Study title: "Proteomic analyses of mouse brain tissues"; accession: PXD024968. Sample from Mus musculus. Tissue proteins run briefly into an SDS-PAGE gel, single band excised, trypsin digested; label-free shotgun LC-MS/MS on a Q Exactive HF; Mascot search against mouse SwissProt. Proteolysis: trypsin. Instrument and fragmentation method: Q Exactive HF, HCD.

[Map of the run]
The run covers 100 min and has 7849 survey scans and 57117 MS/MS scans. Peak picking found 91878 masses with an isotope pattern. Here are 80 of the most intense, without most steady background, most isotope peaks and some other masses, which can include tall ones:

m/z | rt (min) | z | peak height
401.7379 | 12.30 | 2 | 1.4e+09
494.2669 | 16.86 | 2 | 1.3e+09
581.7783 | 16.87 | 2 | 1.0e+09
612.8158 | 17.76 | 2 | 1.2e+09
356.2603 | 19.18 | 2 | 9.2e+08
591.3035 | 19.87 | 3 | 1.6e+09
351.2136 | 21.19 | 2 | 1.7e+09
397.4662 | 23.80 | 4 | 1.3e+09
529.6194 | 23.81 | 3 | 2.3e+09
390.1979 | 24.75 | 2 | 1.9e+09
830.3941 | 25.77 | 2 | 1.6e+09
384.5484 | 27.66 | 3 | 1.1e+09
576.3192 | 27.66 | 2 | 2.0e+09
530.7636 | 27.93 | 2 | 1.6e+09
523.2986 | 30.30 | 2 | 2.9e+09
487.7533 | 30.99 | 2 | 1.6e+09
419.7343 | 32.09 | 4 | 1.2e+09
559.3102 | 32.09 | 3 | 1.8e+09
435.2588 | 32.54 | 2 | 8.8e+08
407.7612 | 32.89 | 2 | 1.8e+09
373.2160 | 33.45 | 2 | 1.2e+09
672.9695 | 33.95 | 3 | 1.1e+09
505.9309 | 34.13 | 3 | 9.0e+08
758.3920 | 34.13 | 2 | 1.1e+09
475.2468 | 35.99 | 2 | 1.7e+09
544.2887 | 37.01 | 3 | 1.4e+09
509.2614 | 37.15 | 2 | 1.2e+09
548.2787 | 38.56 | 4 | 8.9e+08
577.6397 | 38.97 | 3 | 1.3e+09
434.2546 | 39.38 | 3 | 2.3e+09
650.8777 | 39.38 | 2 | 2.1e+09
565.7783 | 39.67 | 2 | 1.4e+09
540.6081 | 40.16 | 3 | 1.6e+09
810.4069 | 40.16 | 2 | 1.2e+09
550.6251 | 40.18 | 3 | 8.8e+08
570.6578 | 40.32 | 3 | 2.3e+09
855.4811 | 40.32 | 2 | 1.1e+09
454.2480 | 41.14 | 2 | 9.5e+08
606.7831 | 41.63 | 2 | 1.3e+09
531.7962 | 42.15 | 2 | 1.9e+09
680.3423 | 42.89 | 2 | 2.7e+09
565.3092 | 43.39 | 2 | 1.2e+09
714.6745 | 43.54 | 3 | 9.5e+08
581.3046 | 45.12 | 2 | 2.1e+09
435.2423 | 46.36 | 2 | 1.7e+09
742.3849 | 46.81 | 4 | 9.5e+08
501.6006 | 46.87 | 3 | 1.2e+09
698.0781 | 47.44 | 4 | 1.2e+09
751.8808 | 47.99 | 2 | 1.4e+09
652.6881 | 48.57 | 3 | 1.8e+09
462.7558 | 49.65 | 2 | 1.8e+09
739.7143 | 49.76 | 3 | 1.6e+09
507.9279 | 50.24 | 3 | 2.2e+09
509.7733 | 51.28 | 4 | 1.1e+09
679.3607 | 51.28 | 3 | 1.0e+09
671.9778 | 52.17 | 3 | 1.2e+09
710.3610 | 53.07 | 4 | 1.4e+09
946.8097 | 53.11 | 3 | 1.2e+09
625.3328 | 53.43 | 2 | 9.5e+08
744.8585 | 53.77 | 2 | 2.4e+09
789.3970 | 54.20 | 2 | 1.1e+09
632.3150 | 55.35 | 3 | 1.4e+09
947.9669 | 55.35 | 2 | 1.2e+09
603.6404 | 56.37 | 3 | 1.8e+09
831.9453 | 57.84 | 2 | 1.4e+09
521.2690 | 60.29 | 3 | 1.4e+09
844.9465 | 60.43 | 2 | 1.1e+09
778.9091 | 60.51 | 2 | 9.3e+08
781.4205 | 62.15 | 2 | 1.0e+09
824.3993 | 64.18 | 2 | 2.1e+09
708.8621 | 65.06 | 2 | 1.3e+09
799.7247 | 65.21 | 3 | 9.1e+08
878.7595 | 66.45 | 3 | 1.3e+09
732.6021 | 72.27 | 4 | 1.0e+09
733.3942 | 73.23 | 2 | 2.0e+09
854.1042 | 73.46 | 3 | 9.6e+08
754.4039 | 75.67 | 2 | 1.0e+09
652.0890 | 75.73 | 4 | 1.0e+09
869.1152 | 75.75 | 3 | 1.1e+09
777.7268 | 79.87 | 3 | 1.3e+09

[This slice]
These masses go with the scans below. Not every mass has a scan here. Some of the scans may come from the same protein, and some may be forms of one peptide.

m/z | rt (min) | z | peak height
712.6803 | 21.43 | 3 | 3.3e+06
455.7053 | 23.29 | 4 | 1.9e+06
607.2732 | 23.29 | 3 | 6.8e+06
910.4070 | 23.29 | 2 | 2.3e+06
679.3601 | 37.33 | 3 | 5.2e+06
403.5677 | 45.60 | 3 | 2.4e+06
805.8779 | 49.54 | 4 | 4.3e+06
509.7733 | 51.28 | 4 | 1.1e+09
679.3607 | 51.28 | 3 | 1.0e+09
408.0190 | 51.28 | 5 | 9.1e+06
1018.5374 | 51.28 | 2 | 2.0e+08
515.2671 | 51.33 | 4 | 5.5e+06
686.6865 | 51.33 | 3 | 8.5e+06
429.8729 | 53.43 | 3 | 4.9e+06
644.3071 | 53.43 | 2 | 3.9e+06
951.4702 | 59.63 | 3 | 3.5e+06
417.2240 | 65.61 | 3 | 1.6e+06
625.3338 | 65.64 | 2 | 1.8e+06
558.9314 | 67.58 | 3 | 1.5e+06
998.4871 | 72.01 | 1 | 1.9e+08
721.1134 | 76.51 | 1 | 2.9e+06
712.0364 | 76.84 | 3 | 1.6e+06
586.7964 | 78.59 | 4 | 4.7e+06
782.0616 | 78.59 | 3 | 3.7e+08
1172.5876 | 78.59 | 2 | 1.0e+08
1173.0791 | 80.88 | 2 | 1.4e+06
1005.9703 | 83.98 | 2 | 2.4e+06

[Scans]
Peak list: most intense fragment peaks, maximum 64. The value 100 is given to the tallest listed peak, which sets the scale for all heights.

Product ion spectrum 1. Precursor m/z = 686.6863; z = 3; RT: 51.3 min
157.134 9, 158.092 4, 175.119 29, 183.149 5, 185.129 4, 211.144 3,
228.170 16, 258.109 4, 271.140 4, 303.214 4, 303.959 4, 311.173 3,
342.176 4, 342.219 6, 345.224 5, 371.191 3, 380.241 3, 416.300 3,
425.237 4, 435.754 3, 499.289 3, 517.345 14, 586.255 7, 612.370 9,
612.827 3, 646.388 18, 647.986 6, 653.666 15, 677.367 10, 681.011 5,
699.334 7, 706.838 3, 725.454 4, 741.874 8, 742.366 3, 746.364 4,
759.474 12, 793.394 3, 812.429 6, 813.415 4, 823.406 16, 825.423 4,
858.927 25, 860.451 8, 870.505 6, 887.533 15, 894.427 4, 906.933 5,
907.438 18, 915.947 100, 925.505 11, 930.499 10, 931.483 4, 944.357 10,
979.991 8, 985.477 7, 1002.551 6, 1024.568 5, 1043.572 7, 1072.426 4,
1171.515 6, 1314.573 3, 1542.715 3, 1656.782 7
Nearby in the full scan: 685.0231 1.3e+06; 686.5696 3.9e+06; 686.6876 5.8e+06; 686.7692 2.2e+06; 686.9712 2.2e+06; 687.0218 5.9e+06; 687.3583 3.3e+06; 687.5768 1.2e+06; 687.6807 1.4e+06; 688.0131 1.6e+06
Candidate: VKNAYEESLDQLETLKR with a sodium ion in place of a proton (+21.982 Da) (unlocalised) (0.90)
Protein: Myosin-4 (Myh4, Q5SX39)
Ion assignments: y1 175.12, y2 303.21, y3 416.30, y4 517.35, y5 646.39, y6 759.47, y6²⁺ 380.24, y7 887.53, y10²⁺ 612.83, y12²⁺ 741.87, y13²⁺ 823.41, y14²⁺ 858.93, y15²⁺ 915.95, y16²⁺ 979.99, y16³⁺ 653.67, b2 228.17, b3 342.22, b10 1171.52, b12²⁺ 706.84, y1-NH3 158.09, y7-NH3 870.51, y7-NH3²⁺ 435.75, y15-H2O²⁺ 906.93, y15-NH3²⁺ 907.44, b2-NH3 211.14, precursor-NH3³⁺ 681.01, int. QLE 371.19

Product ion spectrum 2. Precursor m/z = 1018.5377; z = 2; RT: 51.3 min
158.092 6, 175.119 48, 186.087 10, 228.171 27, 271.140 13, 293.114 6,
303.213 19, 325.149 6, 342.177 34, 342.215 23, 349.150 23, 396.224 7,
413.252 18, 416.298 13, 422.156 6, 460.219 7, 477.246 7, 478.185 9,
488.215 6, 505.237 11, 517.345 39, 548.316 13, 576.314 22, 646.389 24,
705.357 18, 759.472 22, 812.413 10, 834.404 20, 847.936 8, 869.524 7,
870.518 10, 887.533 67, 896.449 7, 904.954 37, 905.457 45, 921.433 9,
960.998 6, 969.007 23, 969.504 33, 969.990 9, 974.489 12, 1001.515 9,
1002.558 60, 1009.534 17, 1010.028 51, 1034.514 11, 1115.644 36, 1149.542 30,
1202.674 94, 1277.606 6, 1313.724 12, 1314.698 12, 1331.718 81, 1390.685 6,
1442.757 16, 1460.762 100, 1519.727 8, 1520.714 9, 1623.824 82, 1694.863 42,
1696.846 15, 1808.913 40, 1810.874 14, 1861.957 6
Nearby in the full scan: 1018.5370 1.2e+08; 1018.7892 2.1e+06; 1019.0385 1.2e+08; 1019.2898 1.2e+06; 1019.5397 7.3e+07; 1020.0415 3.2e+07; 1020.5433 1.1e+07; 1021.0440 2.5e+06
Relative to scan 1, the neutral mass is about 21.98 Da lighter. Recurring here: scan 1's b3, y1, y2, y3, y4, y5, y6 and y7. Shifted by that mass, divided by the ion's charge: that scan's b10 to 1149.54, y13²⁺ to 812.41, y14²⁺ to 847.94, y15²⁺ to 904.95, y16²⁺ to 969.01.
Candidate: VKNAYEESLDQLETLKR (0.99)
Protein: Myosin-4 (Myh4, Q5SX39)
Ion assignments: y1 175.12, y2 303.21, y3 416.30, y4 517.35, y5 646.39, y6 759.47, y7 887.53, y8 1002.56, y9 1115.64, y10 1202.67, y11 1331.72, y12 1460.76, y13 1623.82, y13²⁺ 812.41, y14 1694.86, y14²⁺ 847.94, y15 1808.91, y15²⁺ 904.95, y16²⁺ 969.01, b2 228.17, b3 342.22, b4 413.25, b5 576.31, b6 705.36, b7 834.40, b8 921.43, b9 1034.51, b10 1149.54, b11 1277.61, b12 1390.69, b13 1519.73, b16 1861.96, y1-NH3 158.09, y7-H2O 869.52, y11-NH3 1314.70, y12-H2O 1442.76, y15-NH3²⁺ 896.45, b4-NH3 396.22, a5 548.32, precursor-H2O²⁺ 1009.53, precursor-NH3²⁺ 1010.03, int. NA 186.09, int. YE 293.11, int. NAY 349.15, int. YEE 422.16, int. KNAY 477.25, y15²⁺ 13C 905.46, y16²⁺ 13C 969.50

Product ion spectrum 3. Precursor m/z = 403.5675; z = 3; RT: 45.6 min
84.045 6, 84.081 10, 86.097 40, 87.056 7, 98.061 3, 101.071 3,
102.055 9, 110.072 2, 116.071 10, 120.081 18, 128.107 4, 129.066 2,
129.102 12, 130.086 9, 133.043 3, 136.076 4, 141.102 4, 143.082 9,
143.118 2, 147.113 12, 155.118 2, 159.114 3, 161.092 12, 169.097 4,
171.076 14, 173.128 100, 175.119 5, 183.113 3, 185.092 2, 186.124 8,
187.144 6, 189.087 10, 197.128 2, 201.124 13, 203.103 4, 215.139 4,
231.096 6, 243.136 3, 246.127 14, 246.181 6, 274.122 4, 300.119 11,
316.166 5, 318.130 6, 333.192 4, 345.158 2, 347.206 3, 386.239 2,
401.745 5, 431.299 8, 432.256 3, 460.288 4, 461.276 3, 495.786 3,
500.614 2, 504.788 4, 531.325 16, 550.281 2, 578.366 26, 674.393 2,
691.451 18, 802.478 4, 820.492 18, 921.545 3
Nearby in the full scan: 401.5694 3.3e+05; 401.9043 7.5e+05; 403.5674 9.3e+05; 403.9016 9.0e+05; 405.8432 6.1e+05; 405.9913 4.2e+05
Candidate: SLSTELFK(cam)VK (0.90)
Protein: Myosin-4 (Myh4, Q5SX39)
Ion assignments: y1 147.11, y2 246.18, y3 431.30, y4 578.37, y5 691.45, y6 820.49, y7 921.55, y7²⁺ 461.28, y8²⁺ 504.79, b2 201.12, y1-H2O 129.10, y1-NH3 130.09, y6-H2O 802.48, y6-H2O²⁺ 401.75, y8-H2O²⁺ 495.79, b2-H2O 183.11, a2 173.13, int. ST-CO 161.09, int. ST-H2O 171.08, int. ST 189.09, int. TE-CO 203.10, int. EL-CO 215.14, int. TE 231.10, int. EL 243.14, int. STE-H2O 300.12, int. STE 318.13, int. FK(cam) 333.19, imm(E-H2O) 84.05, imm(K-NH3) 84.08, imm(L/I) 86.10, imm(E) 102.06, imm(F) 120.08

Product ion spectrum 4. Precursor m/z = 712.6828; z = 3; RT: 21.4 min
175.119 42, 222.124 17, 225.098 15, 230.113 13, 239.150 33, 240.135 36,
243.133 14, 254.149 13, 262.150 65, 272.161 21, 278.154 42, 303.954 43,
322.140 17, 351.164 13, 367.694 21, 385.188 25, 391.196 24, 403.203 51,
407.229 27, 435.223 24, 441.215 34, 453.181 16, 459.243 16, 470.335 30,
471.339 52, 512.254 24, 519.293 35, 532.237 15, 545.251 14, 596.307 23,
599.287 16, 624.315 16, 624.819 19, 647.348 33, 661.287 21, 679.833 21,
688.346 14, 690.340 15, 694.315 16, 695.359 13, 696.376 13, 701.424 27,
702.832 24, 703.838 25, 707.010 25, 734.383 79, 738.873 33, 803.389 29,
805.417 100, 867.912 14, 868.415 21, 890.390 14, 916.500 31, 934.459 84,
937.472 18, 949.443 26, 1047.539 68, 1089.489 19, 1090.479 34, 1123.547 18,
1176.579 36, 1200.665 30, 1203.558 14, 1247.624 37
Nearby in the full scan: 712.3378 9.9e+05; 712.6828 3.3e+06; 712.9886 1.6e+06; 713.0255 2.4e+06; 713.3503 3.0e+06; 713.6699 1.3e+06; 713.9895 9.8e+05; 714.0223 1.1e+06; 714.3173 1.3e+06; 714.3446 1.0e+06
Candidate: unassigned

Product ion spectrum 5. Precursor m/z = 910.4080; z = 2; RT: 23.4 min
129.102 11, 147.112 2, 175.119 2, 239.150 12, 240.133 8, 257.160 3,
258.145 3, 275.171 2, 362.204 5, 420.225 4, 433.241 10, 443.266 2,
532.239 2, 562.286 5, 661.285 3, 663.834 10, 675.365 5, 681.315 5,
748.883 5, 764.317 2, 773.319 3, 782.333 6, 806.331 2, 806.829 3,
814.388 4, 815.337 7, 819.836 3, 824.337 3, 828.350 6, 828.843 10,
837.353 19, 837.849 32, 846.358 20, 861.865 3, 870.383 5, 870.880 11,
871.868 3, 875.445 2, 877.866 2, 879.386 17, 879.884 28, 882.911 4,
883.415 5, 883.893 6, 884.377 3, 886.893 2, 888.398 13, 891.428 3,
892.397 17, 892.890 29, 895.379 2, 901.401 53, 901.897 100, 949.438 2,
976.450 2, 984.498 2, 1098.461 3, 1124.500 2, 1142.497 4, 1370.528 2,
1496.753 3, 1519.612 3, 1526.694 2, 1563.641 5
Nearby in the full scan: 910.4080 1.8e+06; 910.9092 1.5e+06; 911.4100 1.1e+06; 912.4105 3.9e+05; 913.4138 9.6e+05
Candidate: QKYEETQAELEASQK with a potassium ion in place of a proton (+37.956 Da); the site is not settled (0.90)
Protein: Myosin-4 (Myh4, Q5SX39)
Ion assignments: y1 147.11, y2 275.17, y3 362.20, y4 433.24, y5 562.29, y6 675.37, y10 1142.50, y13 1563.64, y13²⁺ 782.33, b2 257.16, b3 420.23, b13²⁺ 773.32, b14²⁺ 837.35, y1-H2O 129.10, y2-NH3 258.15, y8-H2O 895.38, y10-H2O 1124.50, b2-H2O 239.15, b2-NH3 240.13, b4-NH3 532.24, b5-NH3 661.29, b11-NH3 1370.53, b13-H2O²⁺ 764.32, b14-H2O²⁺ 828.35, b14-NH3²⁺ 828.84, precursor-H2O²⁺ 901.40, precursor-NH3²⁺ 901.90, b14²⁺ 13C 837.85

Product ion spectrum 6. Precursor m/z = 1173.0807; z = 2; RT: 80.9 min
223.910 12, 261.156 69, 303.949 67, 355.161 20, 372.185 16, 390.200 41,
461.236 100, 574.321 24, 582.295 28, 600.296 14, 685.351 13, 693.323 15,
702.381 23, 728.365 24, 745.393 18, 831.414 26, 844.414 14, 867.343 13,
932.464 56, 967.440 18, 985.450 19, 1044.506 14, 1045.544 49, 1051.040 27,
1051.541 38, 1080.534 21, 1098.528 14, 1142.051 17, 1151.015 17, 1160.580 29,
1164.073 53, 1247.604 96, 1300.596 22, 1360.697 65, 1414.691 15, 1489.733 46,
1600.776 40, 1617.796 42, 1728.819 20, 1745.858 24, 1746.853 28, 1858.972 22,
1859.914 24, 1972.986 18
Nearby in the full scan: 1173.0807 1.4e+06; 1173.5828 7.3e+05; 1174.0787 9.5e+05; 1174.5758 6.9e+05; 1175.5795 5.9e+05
Candidate: EN(deam)KNLQQEISDLTEQIAEGGK (0.95)
Protein: Myosin-4 (Myh4, Q5SX39) (or a close relative)
Ion assignments: y3 261.16, y4 390.20, y5 461.24, y6 574.32, y7 702.38, y8 831.41, y9 932.46, y10 1045.54, y11 1160.58, y12 1247.60, y13 1360.70, y14 1489.73, y15 1617.80, y16 1745.86, y17 1858.97, y18 1972.99, y19²⁺ 1051.04, b5 600.30, b6 728.37, b8 985.45, b9 1098.53, b11 1300.60, y4-H2O 372.19, y7-NH3 685.35, y15-NH3 1600.78, y16-NH3 1728.82, b3-H2O 355.16, b5-H2O 582.30, b8-H2O 967.44, b9-H2O 1080.53, precursor-H2O²⁺ 1164.07, y19²⁺ 13C 1051.54, y16 13C 1746.85

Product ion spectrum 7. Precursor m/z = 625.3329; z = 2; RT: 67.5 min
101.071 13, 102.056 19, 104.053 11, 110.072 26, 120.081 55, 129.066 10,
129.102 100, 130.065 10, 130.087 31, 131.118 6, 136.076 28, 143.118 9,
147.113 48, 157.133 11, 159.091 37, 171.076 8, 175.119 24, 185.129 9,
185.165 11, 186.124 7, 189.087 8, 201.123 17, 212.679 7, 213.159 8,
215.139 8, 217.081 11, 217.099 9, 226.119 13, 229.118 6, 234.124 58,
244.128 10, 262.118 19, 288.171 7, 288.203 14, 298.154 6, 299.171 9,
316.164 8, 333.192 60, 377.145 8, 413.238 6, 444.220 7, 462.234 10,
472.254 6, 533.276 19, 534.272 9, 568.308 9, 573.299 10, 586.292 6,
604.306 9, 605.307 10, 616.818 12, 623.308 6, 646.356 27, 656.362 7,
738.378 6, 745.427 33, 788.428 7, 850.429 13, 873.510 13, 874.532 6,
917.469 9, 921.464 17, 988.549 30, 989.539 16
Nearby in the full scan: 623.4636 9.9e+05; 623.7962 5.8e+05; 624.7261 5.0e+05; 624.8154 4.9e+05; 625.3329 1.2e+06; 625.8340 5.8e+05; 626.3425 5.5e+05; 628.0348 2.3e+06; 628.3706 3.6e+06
Candidate: NFDKVLAEWK (0.99)
Protein: Myosin-4 (Myh4, Q5SX39) (or a close relative)
Ion assignments: y1 147.11, y2 333.19, y3 462.23, y4 533.28, y5 646.36, y6 745.43, y7 873.51, y8 988.55, y9²⁺ 568.31, b2 262.12, b3 377.15, b5 604.31, b7 788.43, b8 917.47, y1-H2O 129.10, y1-NH3 130.09, y2-NH3 316.16, y3-H2O 444.22, b5-H2O 586.29, a2 234.12, precursor-NH3²⁺ 616.82, int. LA-CO 157.13, int. LA 185.13, int. VL-CO 185.17, int. VL 213.16, int. DK 244.13, int. VLAE 413.24, imm(E) 102.06, imm(F) 120.08, imm(W) 159.09

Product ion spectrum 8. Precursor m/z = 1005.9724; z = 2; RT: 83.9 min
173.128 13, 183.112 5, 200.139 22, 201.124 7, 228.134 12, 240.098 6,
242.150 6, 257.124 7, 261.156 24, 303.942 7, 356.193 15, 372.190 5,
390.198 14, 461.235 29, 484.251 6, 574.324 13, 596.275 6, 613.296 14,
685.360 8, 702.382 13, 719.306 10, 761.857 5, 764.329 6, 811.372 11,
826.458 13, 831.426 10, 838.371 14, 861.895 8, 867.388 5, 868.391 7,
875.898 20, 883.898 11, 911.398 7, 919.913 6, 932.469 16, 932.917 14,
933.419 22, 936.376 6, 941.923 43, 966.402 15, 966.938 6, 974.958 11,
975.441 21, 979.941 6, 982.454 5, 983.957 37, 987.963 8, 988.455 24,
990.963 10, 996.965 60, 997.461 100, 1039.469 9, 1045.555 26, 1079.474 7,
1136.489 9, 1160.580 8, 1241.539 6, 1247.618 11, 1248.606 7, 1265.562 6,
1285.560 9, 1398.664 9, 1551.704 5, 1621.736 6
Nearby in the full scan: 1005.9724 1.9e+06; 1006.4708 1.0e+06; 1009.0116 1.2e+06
Candidate: no reliable match

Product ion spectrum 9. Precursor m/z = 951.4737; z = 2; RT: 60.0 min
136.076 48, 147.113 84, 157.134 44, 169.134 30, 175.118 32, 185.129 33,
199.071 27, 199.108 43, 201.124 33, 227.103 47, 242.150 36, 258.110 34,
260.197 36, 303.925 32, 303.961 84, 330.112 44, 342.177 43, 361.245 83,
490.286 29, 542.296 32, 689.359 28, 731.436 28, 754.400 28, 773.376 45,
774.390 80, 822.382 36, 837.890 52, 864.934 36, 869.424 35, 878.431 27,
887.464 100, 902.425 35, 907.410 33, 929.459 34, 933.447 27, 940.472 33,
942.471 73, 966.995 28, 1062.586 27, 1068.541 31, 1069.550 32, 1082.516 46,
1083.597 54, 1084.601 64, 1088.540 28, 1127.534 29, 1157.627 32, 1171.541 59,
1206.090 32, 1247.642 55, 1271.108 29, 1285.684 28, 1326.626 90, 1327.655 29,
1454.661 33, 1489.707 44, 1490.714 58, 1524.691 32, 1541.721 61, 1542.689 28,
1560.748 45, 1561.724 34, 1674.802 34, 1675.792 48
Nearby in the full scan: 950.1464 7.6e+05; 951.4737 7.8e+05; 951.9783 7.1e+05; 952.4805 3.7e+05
Against scan 1, the neutral mass is about 156.10 Da lighter. Recurring here: scan 1's b10. Shifted by that mass: that scan's y2 to 147.11 (y1 here), y3 to 260.20 (y2 here), y4 to 361.25 (y3 here), y5 to 490.29 (y4 here), y7 to 731.44 (y6 here).
Candidate: VKNAYEESLDQLETLK with a sodium ion in place of a proton (+21.982 Da); the site is not settled (0.90)
Protein: Myosin-4 (Myh4, Q5SX39)
Ion assignments: y1 147.11, y2 260.20, y3 361.25, y4 490.29, y6 731.44, y9 1068.54, y11 1326.63, y12 1489.71, y13 1560.75, y14 1674.80, y14²⁺ 837.89, b10 1171.54, b13 1541.72, b15²⁺ 878.43, b13-NH3 1524.69, b15-H2O²⁺ 869.42, precursor-H2O²⁺ 942.47, imm(Y) 136.08, y9 13C 1069.55, y12 13C 1490.71, y14 13C 1675.79

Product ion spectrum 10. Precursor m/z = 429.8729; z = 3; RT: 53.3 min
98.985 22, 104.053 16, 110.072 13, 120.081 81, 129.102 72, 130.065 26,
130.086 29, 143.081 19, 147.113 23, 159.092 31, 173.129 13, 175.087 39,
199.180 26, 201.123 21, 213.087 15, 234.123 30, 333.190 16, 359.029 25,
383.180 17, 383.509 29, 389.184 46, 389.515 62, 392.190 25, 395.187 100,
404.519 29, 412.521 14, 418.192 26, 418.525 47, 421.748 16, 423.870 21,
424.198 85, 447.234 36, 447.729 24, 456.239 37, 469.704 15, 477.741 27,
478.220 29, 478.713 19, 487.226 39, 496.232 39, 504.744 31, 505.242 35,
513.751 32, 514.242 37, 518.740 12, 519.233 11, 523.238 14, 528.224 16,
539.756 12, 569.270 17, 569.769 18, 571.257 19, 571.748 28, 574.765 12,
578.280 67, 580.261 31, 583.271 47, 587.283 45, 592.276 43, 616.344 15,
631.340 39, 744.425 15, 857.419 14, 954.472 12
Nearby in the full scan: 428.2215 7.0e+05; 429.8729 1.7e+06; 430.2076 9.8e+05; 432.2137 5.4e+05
Compared with scan 7, this peptide measures about 37.95 Da heavier. Shared peaks include scan 7's y1 and y2. Moved by the same mass, divided by the ion's charge: scan 7's y9²⁺ to 587.28.
Candidate: NFDKVLAEWK and a calcium ion in place of two protons (+37.947 Da), position not fixed by the fragments (0.90)
Protein: Myosin-4 (Myh4, Q5SX39) (or a close relative)
Ion assignments: y1 147.11, y2 333.19, y6²⁺ 392.19, y7²⁺ 456.24, y8²⁺ 513.75, y9²⁺ 587.28, b4 505.24, b8²⁺ 478.22, b9²⁺ 571.26, y1-H2O 129.10, y1-NH3 130.09, y6-H2O²⁺ 383.18, y7-H2O²⁺ 447.23, y7-NH3²⁺ 447.73, y8-H2O²⁺ 504.74, y9-H2O²⁺ 578.28, b4-H2O 487.23, b8-NH3²⁺ 469.70, a2 234.12, precursor-H2O³⁺ 423.87, precursor-NH3³⁺ 424.20, imm(F) 120.08, imm(W) 159.09

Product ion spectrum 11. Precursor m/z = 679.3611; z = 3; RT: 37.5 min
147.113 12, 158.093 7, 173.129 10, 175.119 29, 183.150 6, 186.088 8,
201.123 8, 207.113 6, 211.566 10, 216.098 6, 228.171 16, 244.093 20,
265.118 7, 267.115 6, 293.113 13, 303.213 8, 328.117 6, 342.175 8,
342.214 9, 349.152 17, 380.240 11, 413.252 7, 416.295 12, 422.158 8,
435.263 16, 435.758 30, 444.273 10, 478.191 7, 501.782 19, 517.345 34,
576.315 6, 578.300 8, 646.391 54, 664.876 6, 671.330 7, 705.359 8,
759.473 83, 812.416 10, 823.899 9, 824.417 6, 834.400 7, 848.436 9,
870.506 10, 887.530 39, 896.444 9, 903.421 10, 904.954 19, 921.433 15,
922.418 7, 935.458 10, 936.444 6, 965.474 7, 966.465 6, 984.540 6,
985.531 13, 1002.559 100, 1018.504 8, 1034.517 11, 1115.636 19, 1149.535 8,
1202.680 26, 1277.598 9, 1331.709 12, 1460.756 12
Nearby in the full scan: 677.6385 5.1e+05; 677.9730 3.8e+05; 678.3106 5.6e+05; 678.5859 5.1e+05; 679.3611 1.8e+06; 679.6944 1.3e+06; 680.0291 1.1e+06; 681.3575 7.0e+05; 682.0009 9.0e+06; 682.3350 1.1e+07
The same neutral mass as scan 2, in a different charge state, but 14 min earlier. The peaks in common include scan 2's y7, y8, y9, y10, y11, y12, y13²⁺ and y15²⁺.
Candidate: VKNAYEESLDQLETLKR (0.99)
Protein: Myosin-4 (Myh4, Q5SX39)
Ion assignments: y1 175.12, y2 303.21, y3 416.30, y4 517.35, y5 646.39, y6 759.47, y6²⁺ 380.24, y7 887.53, y7²⁺ 444.27, y8 1002.56, y8²⁺ 501.78, y9 1115.64, y10 1202.68, y11 1331.71, y12 1460.76, y13²⁺ 812.42, y15²⁺ 904.95, b2 228.17, b3 342.21, b4 413.25, b5 576.32, b6 705.36, b7 834.40, b8 921.43, b9 1034.52, b10 1149.54, b11 1277.60, y1-NH3 158.09, y7-NH3 870.51, y7-H2O²⁺ 435.26, y7-NH3²⁺ 435.76, y8-H2O 984.54, y8-NH3 985.53, y15-NH3²⁺ 896.44, b8-H2O 903.42, int. SL-CO 173.13, int. NA 186.09, int. SL 201.12, int. DQ-CO 216.10, int. DQ 244.09, int. YE-CO 265.12, int. YE 293.11, int. NAY 349.15, int. YEE 422.16, int. NAYE 478.19

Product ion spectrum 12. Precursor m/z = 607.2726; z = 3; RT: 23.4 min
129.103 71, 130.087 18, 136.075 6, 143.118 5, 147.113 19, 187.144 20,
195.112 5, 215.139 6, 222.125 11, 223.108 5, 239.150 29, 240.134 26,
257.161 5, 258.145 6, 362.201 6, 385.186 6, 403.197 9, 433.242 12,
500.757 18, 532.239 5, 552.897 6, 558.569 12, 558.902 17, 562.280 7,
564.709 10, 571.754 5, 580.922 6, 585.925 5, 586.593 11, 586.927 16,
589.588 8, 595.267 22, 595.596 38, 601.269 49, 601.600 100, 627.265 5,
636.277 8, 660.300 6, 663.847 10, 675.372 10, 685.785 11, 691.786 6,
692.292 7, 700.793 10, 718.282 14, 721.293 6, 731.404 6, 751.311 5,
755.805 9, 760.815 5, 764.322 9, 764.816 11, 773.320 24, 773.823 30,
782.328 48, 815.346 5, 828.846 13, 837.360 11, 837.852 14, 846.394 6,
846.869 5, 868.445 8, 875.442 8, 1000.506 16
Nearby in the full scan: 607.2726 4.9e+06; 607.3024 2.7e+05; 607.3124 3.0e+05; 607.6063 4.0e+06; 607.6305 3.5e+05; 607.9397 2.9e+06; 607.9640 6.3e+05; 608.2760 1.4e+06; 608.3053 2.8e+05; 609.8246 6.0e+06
The same neutral mass as scan 5, in a different charge state and at about the same time. A modification may sit on another residue here, which would move the fragments between the two sites. The peaks in common include that scan's b13²⁺, b14²⁺, y1, y3, y4, y5, y6 and y13²⁺.
Candidate: QKYEETQAELEASQK and a calcium ion in place of two protons (+37.947 Da), position not fixed by the fragments (0.90)
Protein: Myosin-4 (Myh4, Q5SX39)
Ion assignments: y1 147.11, y3 362.20, y4 433.24, y5 562.28, y6 675.37, y8 875.44, y11²⁺ 636.28, y12²⁺ 700.79, y13²⁺ 782.33, b2 257.16, b13²⁺ 773.32, b14²⁺ 837.36, y1-H2O 129.10, y1-NH3 130.09, y2-NH3 258.15, y11-H2O²⁺ 627.27, y12-H2O²⁺ 691.79, y12-NH3²⁺ 692.29, y13-NH3²⁺ 773.82, y14-NH3²⁺ 837.85, b2-H2O 239.15, b2-NH3 240.13, b3-NH3 403.20, b4-NH3 532.24, b9-NH3²⁺ 564.71, b11-NH3²⁺ 685.79, b12-NH3²⁺ 721.29, b13-H2O²⁺ 764.32, b13-NH3²⁺ 764.82, b14-NH3²⁺ 828.85, precursor-H2O³⁺ 601.27, precursor-NH3³⁺ 601.60, imm(Y) 136.08

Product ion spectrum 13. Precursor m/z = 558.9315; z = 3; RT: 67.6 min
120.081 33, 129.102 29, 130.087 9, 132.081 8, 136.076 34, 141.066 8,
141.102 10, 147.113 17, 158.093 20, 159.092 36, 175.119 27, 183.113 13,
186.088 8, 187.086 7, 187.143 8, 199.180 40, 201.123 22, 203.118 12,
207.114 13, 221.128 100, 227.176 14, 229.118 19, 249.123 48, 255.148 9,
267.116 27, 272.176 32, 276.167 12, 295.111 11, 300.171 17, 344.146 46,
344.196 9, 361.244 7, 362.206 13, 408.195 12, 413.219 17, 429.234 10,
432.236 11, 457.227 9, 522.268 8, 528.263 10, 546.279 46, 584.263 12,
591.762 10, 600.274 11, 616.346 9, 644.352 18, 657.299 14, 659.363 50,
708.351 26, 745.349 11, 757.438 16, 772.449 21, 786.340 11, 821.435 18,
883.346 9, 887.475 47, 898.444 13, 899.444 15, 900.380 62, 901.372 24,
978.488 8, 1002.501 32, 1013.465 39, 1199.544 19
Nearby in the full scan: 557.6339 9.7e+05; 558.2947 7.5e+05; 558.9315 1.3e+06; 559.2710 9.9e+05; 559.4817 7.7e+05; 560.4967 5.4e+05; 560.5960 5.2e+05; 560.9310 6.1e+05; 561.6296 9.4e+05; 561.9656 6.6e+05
Candidate: not identified

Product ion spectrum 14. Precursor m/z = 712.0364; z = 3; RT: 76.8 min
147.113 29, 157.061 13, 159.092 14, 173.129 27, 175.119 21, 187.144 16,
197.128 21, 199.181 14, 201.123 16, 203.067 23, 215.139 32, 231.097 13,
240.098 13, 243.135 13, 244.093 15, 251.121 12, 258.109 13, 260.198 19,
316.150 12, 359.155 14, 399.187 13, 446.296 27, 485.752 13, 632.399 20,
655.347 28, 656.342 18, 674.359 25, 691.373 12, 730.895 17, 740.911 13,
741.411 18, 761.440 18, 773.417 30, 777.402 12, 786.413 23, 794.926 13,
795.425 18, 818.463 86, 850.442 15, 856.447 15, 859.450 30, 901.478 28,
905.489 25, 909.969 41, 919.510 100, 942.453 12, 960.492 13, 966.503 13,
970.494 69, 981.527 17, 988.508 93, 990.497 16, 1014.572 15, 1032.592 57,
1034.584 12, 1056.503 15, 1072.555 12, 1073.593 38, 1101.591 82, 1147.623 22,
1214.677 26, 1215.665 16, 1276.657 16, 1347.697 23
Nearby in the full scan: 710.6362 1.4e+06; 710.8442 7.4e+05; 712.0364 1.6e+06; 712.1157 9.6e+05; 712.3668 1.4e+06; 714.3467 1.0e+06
Candidate: SDLTEQIAEGGKHIHELEK (0.90)
Protein: Myosin-4 (Myh4, Q5SX39) (or a close relative)
Ion assignments: y1 147.11, y5 655.35, y7 905.49, y10 1147.62, y11 1276.66, y12 1347.70, y12²⁺ 674.36, y13²⁺ 730.90, y14²⁺ 794.93, y15²⁺ 859.45, y16²⁺ 909.97, y17²⁺ 966.50, b2 203.07, b3 316.15, y9-NH3 1073.59, y14-NH3²⁺ 786.41, y15-H2O²⁺ 850.44, b4-H2O 399.19, int. AEG-H2O 240.10, int. EGG 244.09, int. AEG 258.11, int. TEQ 359.16, y14²⁺ 13C 795.43

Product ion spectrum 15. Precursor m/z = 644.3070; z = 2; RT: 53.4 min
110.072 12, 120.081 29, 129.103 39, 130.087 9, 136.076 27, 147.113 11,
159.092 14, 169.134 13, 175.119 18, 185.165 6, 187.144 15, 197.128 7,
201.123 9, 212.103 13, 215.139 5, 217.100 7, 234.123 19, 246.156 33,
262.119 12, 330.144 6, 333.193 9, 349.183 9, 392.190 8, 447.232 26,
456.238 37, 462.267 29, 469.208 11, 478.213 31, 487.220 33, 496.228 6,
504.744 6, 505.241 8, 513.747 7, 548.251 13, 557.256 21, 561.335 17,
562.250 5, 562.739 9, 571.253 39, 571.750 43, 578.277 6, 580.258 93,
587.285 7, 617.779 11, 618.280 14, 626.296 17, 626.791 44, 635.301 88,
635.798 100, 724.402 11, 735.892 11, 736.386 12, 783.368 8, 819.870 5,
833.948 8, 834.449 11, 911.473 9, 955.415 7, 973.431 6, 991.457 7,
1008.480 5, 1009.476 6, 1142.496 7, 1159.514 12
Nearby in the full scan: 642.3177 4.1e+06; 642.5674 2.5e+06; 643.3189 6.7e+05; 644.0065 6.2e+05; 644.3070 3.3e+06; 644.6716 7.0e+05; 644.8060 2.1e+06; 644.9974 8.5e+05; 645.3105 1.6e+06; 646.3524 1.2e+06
Same neutral mass as scan 10, at another charge and at about the same time. Recurring here: that scan's b8²⁺, b9²⁺, y1, y2, y6²⁺, y7²⁺, y8²⁺ and y9²⁺.
Candidate: NFDKVLAEWK plus a calcium ion in place of two protons (+37.947 Da), site not determined (0.90)
Protein: Myosin-4 (Myh4, Q5SX39) (or a close relative)
Ion assignments: y1 147.11, y2 333.19, y6 783.37, y6²⁺ 392.19, y7 911.47, y7²⁺ 456.24, y8²⁺ 513.75, y9²⁺ 587.29, b2 262.12, b4 505.24, b8 955.42, b8²⁺ 478.21, b9²⁺ 571.25, y1-H2O 129.10, y1-NH3 130.09, y7-H2O²⁺ 447.23, y8-H2O 1008.48, y8-NH3 1009.48, y8-H2O²⁺ 504.74, y9-H2O²⁺ 578.28, b8-H2O²⁺ 469.21, b9-H2O²⁺ 562.25, b9-NH3²⁺ 562.74, a2 234.12, precursor-H2O²⁺ 635.30, precursor-NH3²⁺ 635.80, imm(F) 120.08, imm(W) 159.09, b9²⁺ 13C 571.75

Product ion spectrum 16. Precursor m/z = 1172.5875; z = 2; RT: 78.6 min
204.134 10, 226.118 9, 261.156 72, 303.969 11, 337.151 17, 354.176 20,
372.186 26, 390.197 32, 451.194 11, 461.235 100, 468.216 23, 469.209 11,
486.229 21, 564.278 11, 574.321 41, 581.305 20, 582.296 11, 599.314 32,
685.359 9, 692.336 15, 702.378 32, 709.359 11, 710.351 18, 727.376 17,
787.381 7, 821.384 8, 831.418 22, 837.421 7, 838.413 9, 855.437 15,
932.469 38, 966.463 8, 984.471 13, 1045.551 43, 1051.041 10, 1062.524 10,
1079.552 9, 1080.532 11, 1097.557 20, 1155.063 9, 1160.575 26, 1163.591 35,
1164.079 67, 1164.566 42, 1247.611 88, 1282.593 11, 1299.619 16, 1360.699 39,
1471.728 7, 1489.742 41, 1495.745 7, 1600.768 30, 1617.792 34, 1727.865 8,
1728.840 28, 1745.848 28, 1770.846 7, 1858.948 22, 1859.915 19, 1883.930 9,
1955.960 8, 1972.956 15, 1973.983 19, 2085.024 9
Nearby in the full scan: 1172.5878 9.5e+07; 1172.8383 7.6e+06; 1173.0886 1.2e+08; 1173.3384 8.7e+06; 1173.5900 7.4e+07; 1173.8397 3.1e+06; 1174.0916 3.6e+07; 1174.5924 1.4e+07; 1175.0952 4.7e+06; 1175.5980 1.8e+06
Compared with scan 6, this peptide measures about 0.99 Da lighter. The peaks in common include scan 6's y12, y13, y14, y15, y16, y17, y18 and y19²⁺. Shifted by that mass: that scan's b5 to 599.31, b6 to 727.38, b8 to 984.47, b9 to 1097.56, b11 to 1299.62.
Candidate: ENKNLQQEISDLTEQIAEGGK (0.99)
Protein: Myosin-4 (Myh4, Q5SX39) (or a close relative)
Ion assignments: y2 204.13, y3 261.16, y4 390.20, y5 461.24, y6 574.32, y7 702.38, y8 831.42, y9 932.47, y10 1045.55, y11 1160.58, y12 1247.61, y13 1360.70, y14 1489.74, y15 1617.79, y16 1745.85, y17 1858.95, y18 1972.96, y19²⁺ 1051.04, b3 372.19, b4 486.23, b5 599.31, b6 727.38, b7 855.44, b8 984.47, b9 1097.56, b11 1299.62, b15 1770.85, b16 1883.93, y7-NH3 685.36, y14-H2O 1471.73, y15-NH3 1600.77, y16-H2O 1727.87, y16-NH3 1728.84, y18-NH3 1955.96, b3-H2O 354.18, b4-H2O 468.22, b4-NH3 469.21, b5-H2O 581.31, b5-NH3 582.30, b6-H2O 709.36, b6-NH3 710.35, b7-H2O 837.42, b7-NH3 838.41, b8-H2O 966.46, b9-H2O 1079.55, b9-NH3 1080.53, b11-NH3 1282.59, b13-H2O 1495.75, precursor-H2O²⁺ 1163.59, precursor-NH3²⁺ 1164.08

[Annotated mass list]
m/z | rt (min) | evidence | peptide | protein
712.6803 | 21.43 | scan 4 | unlabelled | -
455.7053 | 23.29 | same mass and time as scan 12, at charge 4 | QKYEETQAELEASQK and a calcium ion in place of two protons (+37.947 Da), position not fixed by the fragments | Myh4
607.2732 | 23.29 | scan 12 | QKYEETQAELEASQK, carrying a calcium ion in place of two protons (+37.947 Da) at an undetermined site | Myh4
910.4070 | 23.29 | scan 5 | QKYEETQAELEASQK, carrying a potassium ion in place of a proton (+37.956 Da) at an undetermined site | Myh4
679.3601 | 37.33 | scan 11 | VKNAYEESLDQLETLKR | Myh4
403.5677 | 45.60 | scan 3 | SLSTELFK(cam)VK | Myh4
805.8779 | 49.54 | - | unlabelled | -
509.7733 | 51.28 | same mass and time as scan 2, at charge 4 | VKNAYEESLDQLETLKR | Myh4
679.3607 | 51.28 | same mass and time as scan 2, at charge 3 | VKNAYEESLDQLETLKR | Myh4
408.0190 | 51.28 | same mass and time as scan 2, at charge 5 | VKNAYEESLDQLETLKR | Myh4
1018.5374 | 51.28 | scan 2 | VKNAYEESLDQLETLKR | Myh4
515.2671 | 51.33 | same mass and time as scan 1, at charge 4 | VKNAYEESLDQLETLKR, carrying a sodium ion in place of a proton (+21.982 Da) at an undetermined site | Myh4
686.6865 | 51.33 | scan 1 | VKNAYEESLDQLETLKR + a sodium ion in place of a proton (+21.982 Da) (site open) | Myh4
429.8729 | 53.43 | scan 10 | NFDKVLAEWK plus a calcium ion in place of two protons (+37.947 Da), site not determined | Myh4 (or a close relative)
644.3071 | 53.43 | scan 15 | NFDKVLAEWK with a calcium ion in place of two protons (+37.947 Da) (unlocalised) | Myh4 (or a close relative)
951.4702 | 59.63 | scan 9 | VKNAYEESLDQLETLK + a sodium ion in place of a proton (+21.982 Da) (site open) | Myh4
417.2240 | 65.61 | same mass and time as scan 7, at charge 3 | NFDKVLAEWK | Myh4 (or a close relative)
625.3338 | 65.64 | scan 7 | NFDKVLAEWK | Myh4 (or a close relative)
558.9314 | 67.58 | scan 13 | unlabelled | -
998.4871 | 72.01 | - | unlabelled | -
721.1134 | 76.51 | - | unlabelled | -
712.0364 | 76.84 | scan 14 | SDLTEQIAEGGKHIHELEK | Myh4 (or a close relative)
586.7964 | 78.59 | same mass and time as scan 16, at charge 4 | ENKNLQQEISDLTEQIAEGGK | Myh4 (or a close relative)
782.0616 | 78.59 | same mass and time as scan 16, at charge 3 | ENKNLQQEISDLTEQIAEGGK | Myh4 (or a close relative)
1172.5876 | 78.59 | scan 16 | ENKNLQQEISDLTEQIAEGGK | Myh4 (or a close relative)
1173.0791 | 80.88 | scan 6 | EN(deam)KNLQQEISDLTEQIAEGGK | Myh4 (or a close relative)
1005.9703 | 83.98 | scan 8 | unlabelled | -

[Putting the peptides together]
- Scans 1, 2, 3, 5, 6, 7, 9, 10, 11, 12, 14, 15 and 16: 7 peptides of Myosin-4 (Myh4, Q5SX39). These scans cover residues 1452-1476 and 1480-1532 of its 1939 residues. 3 of the peptides could also come from a close relative.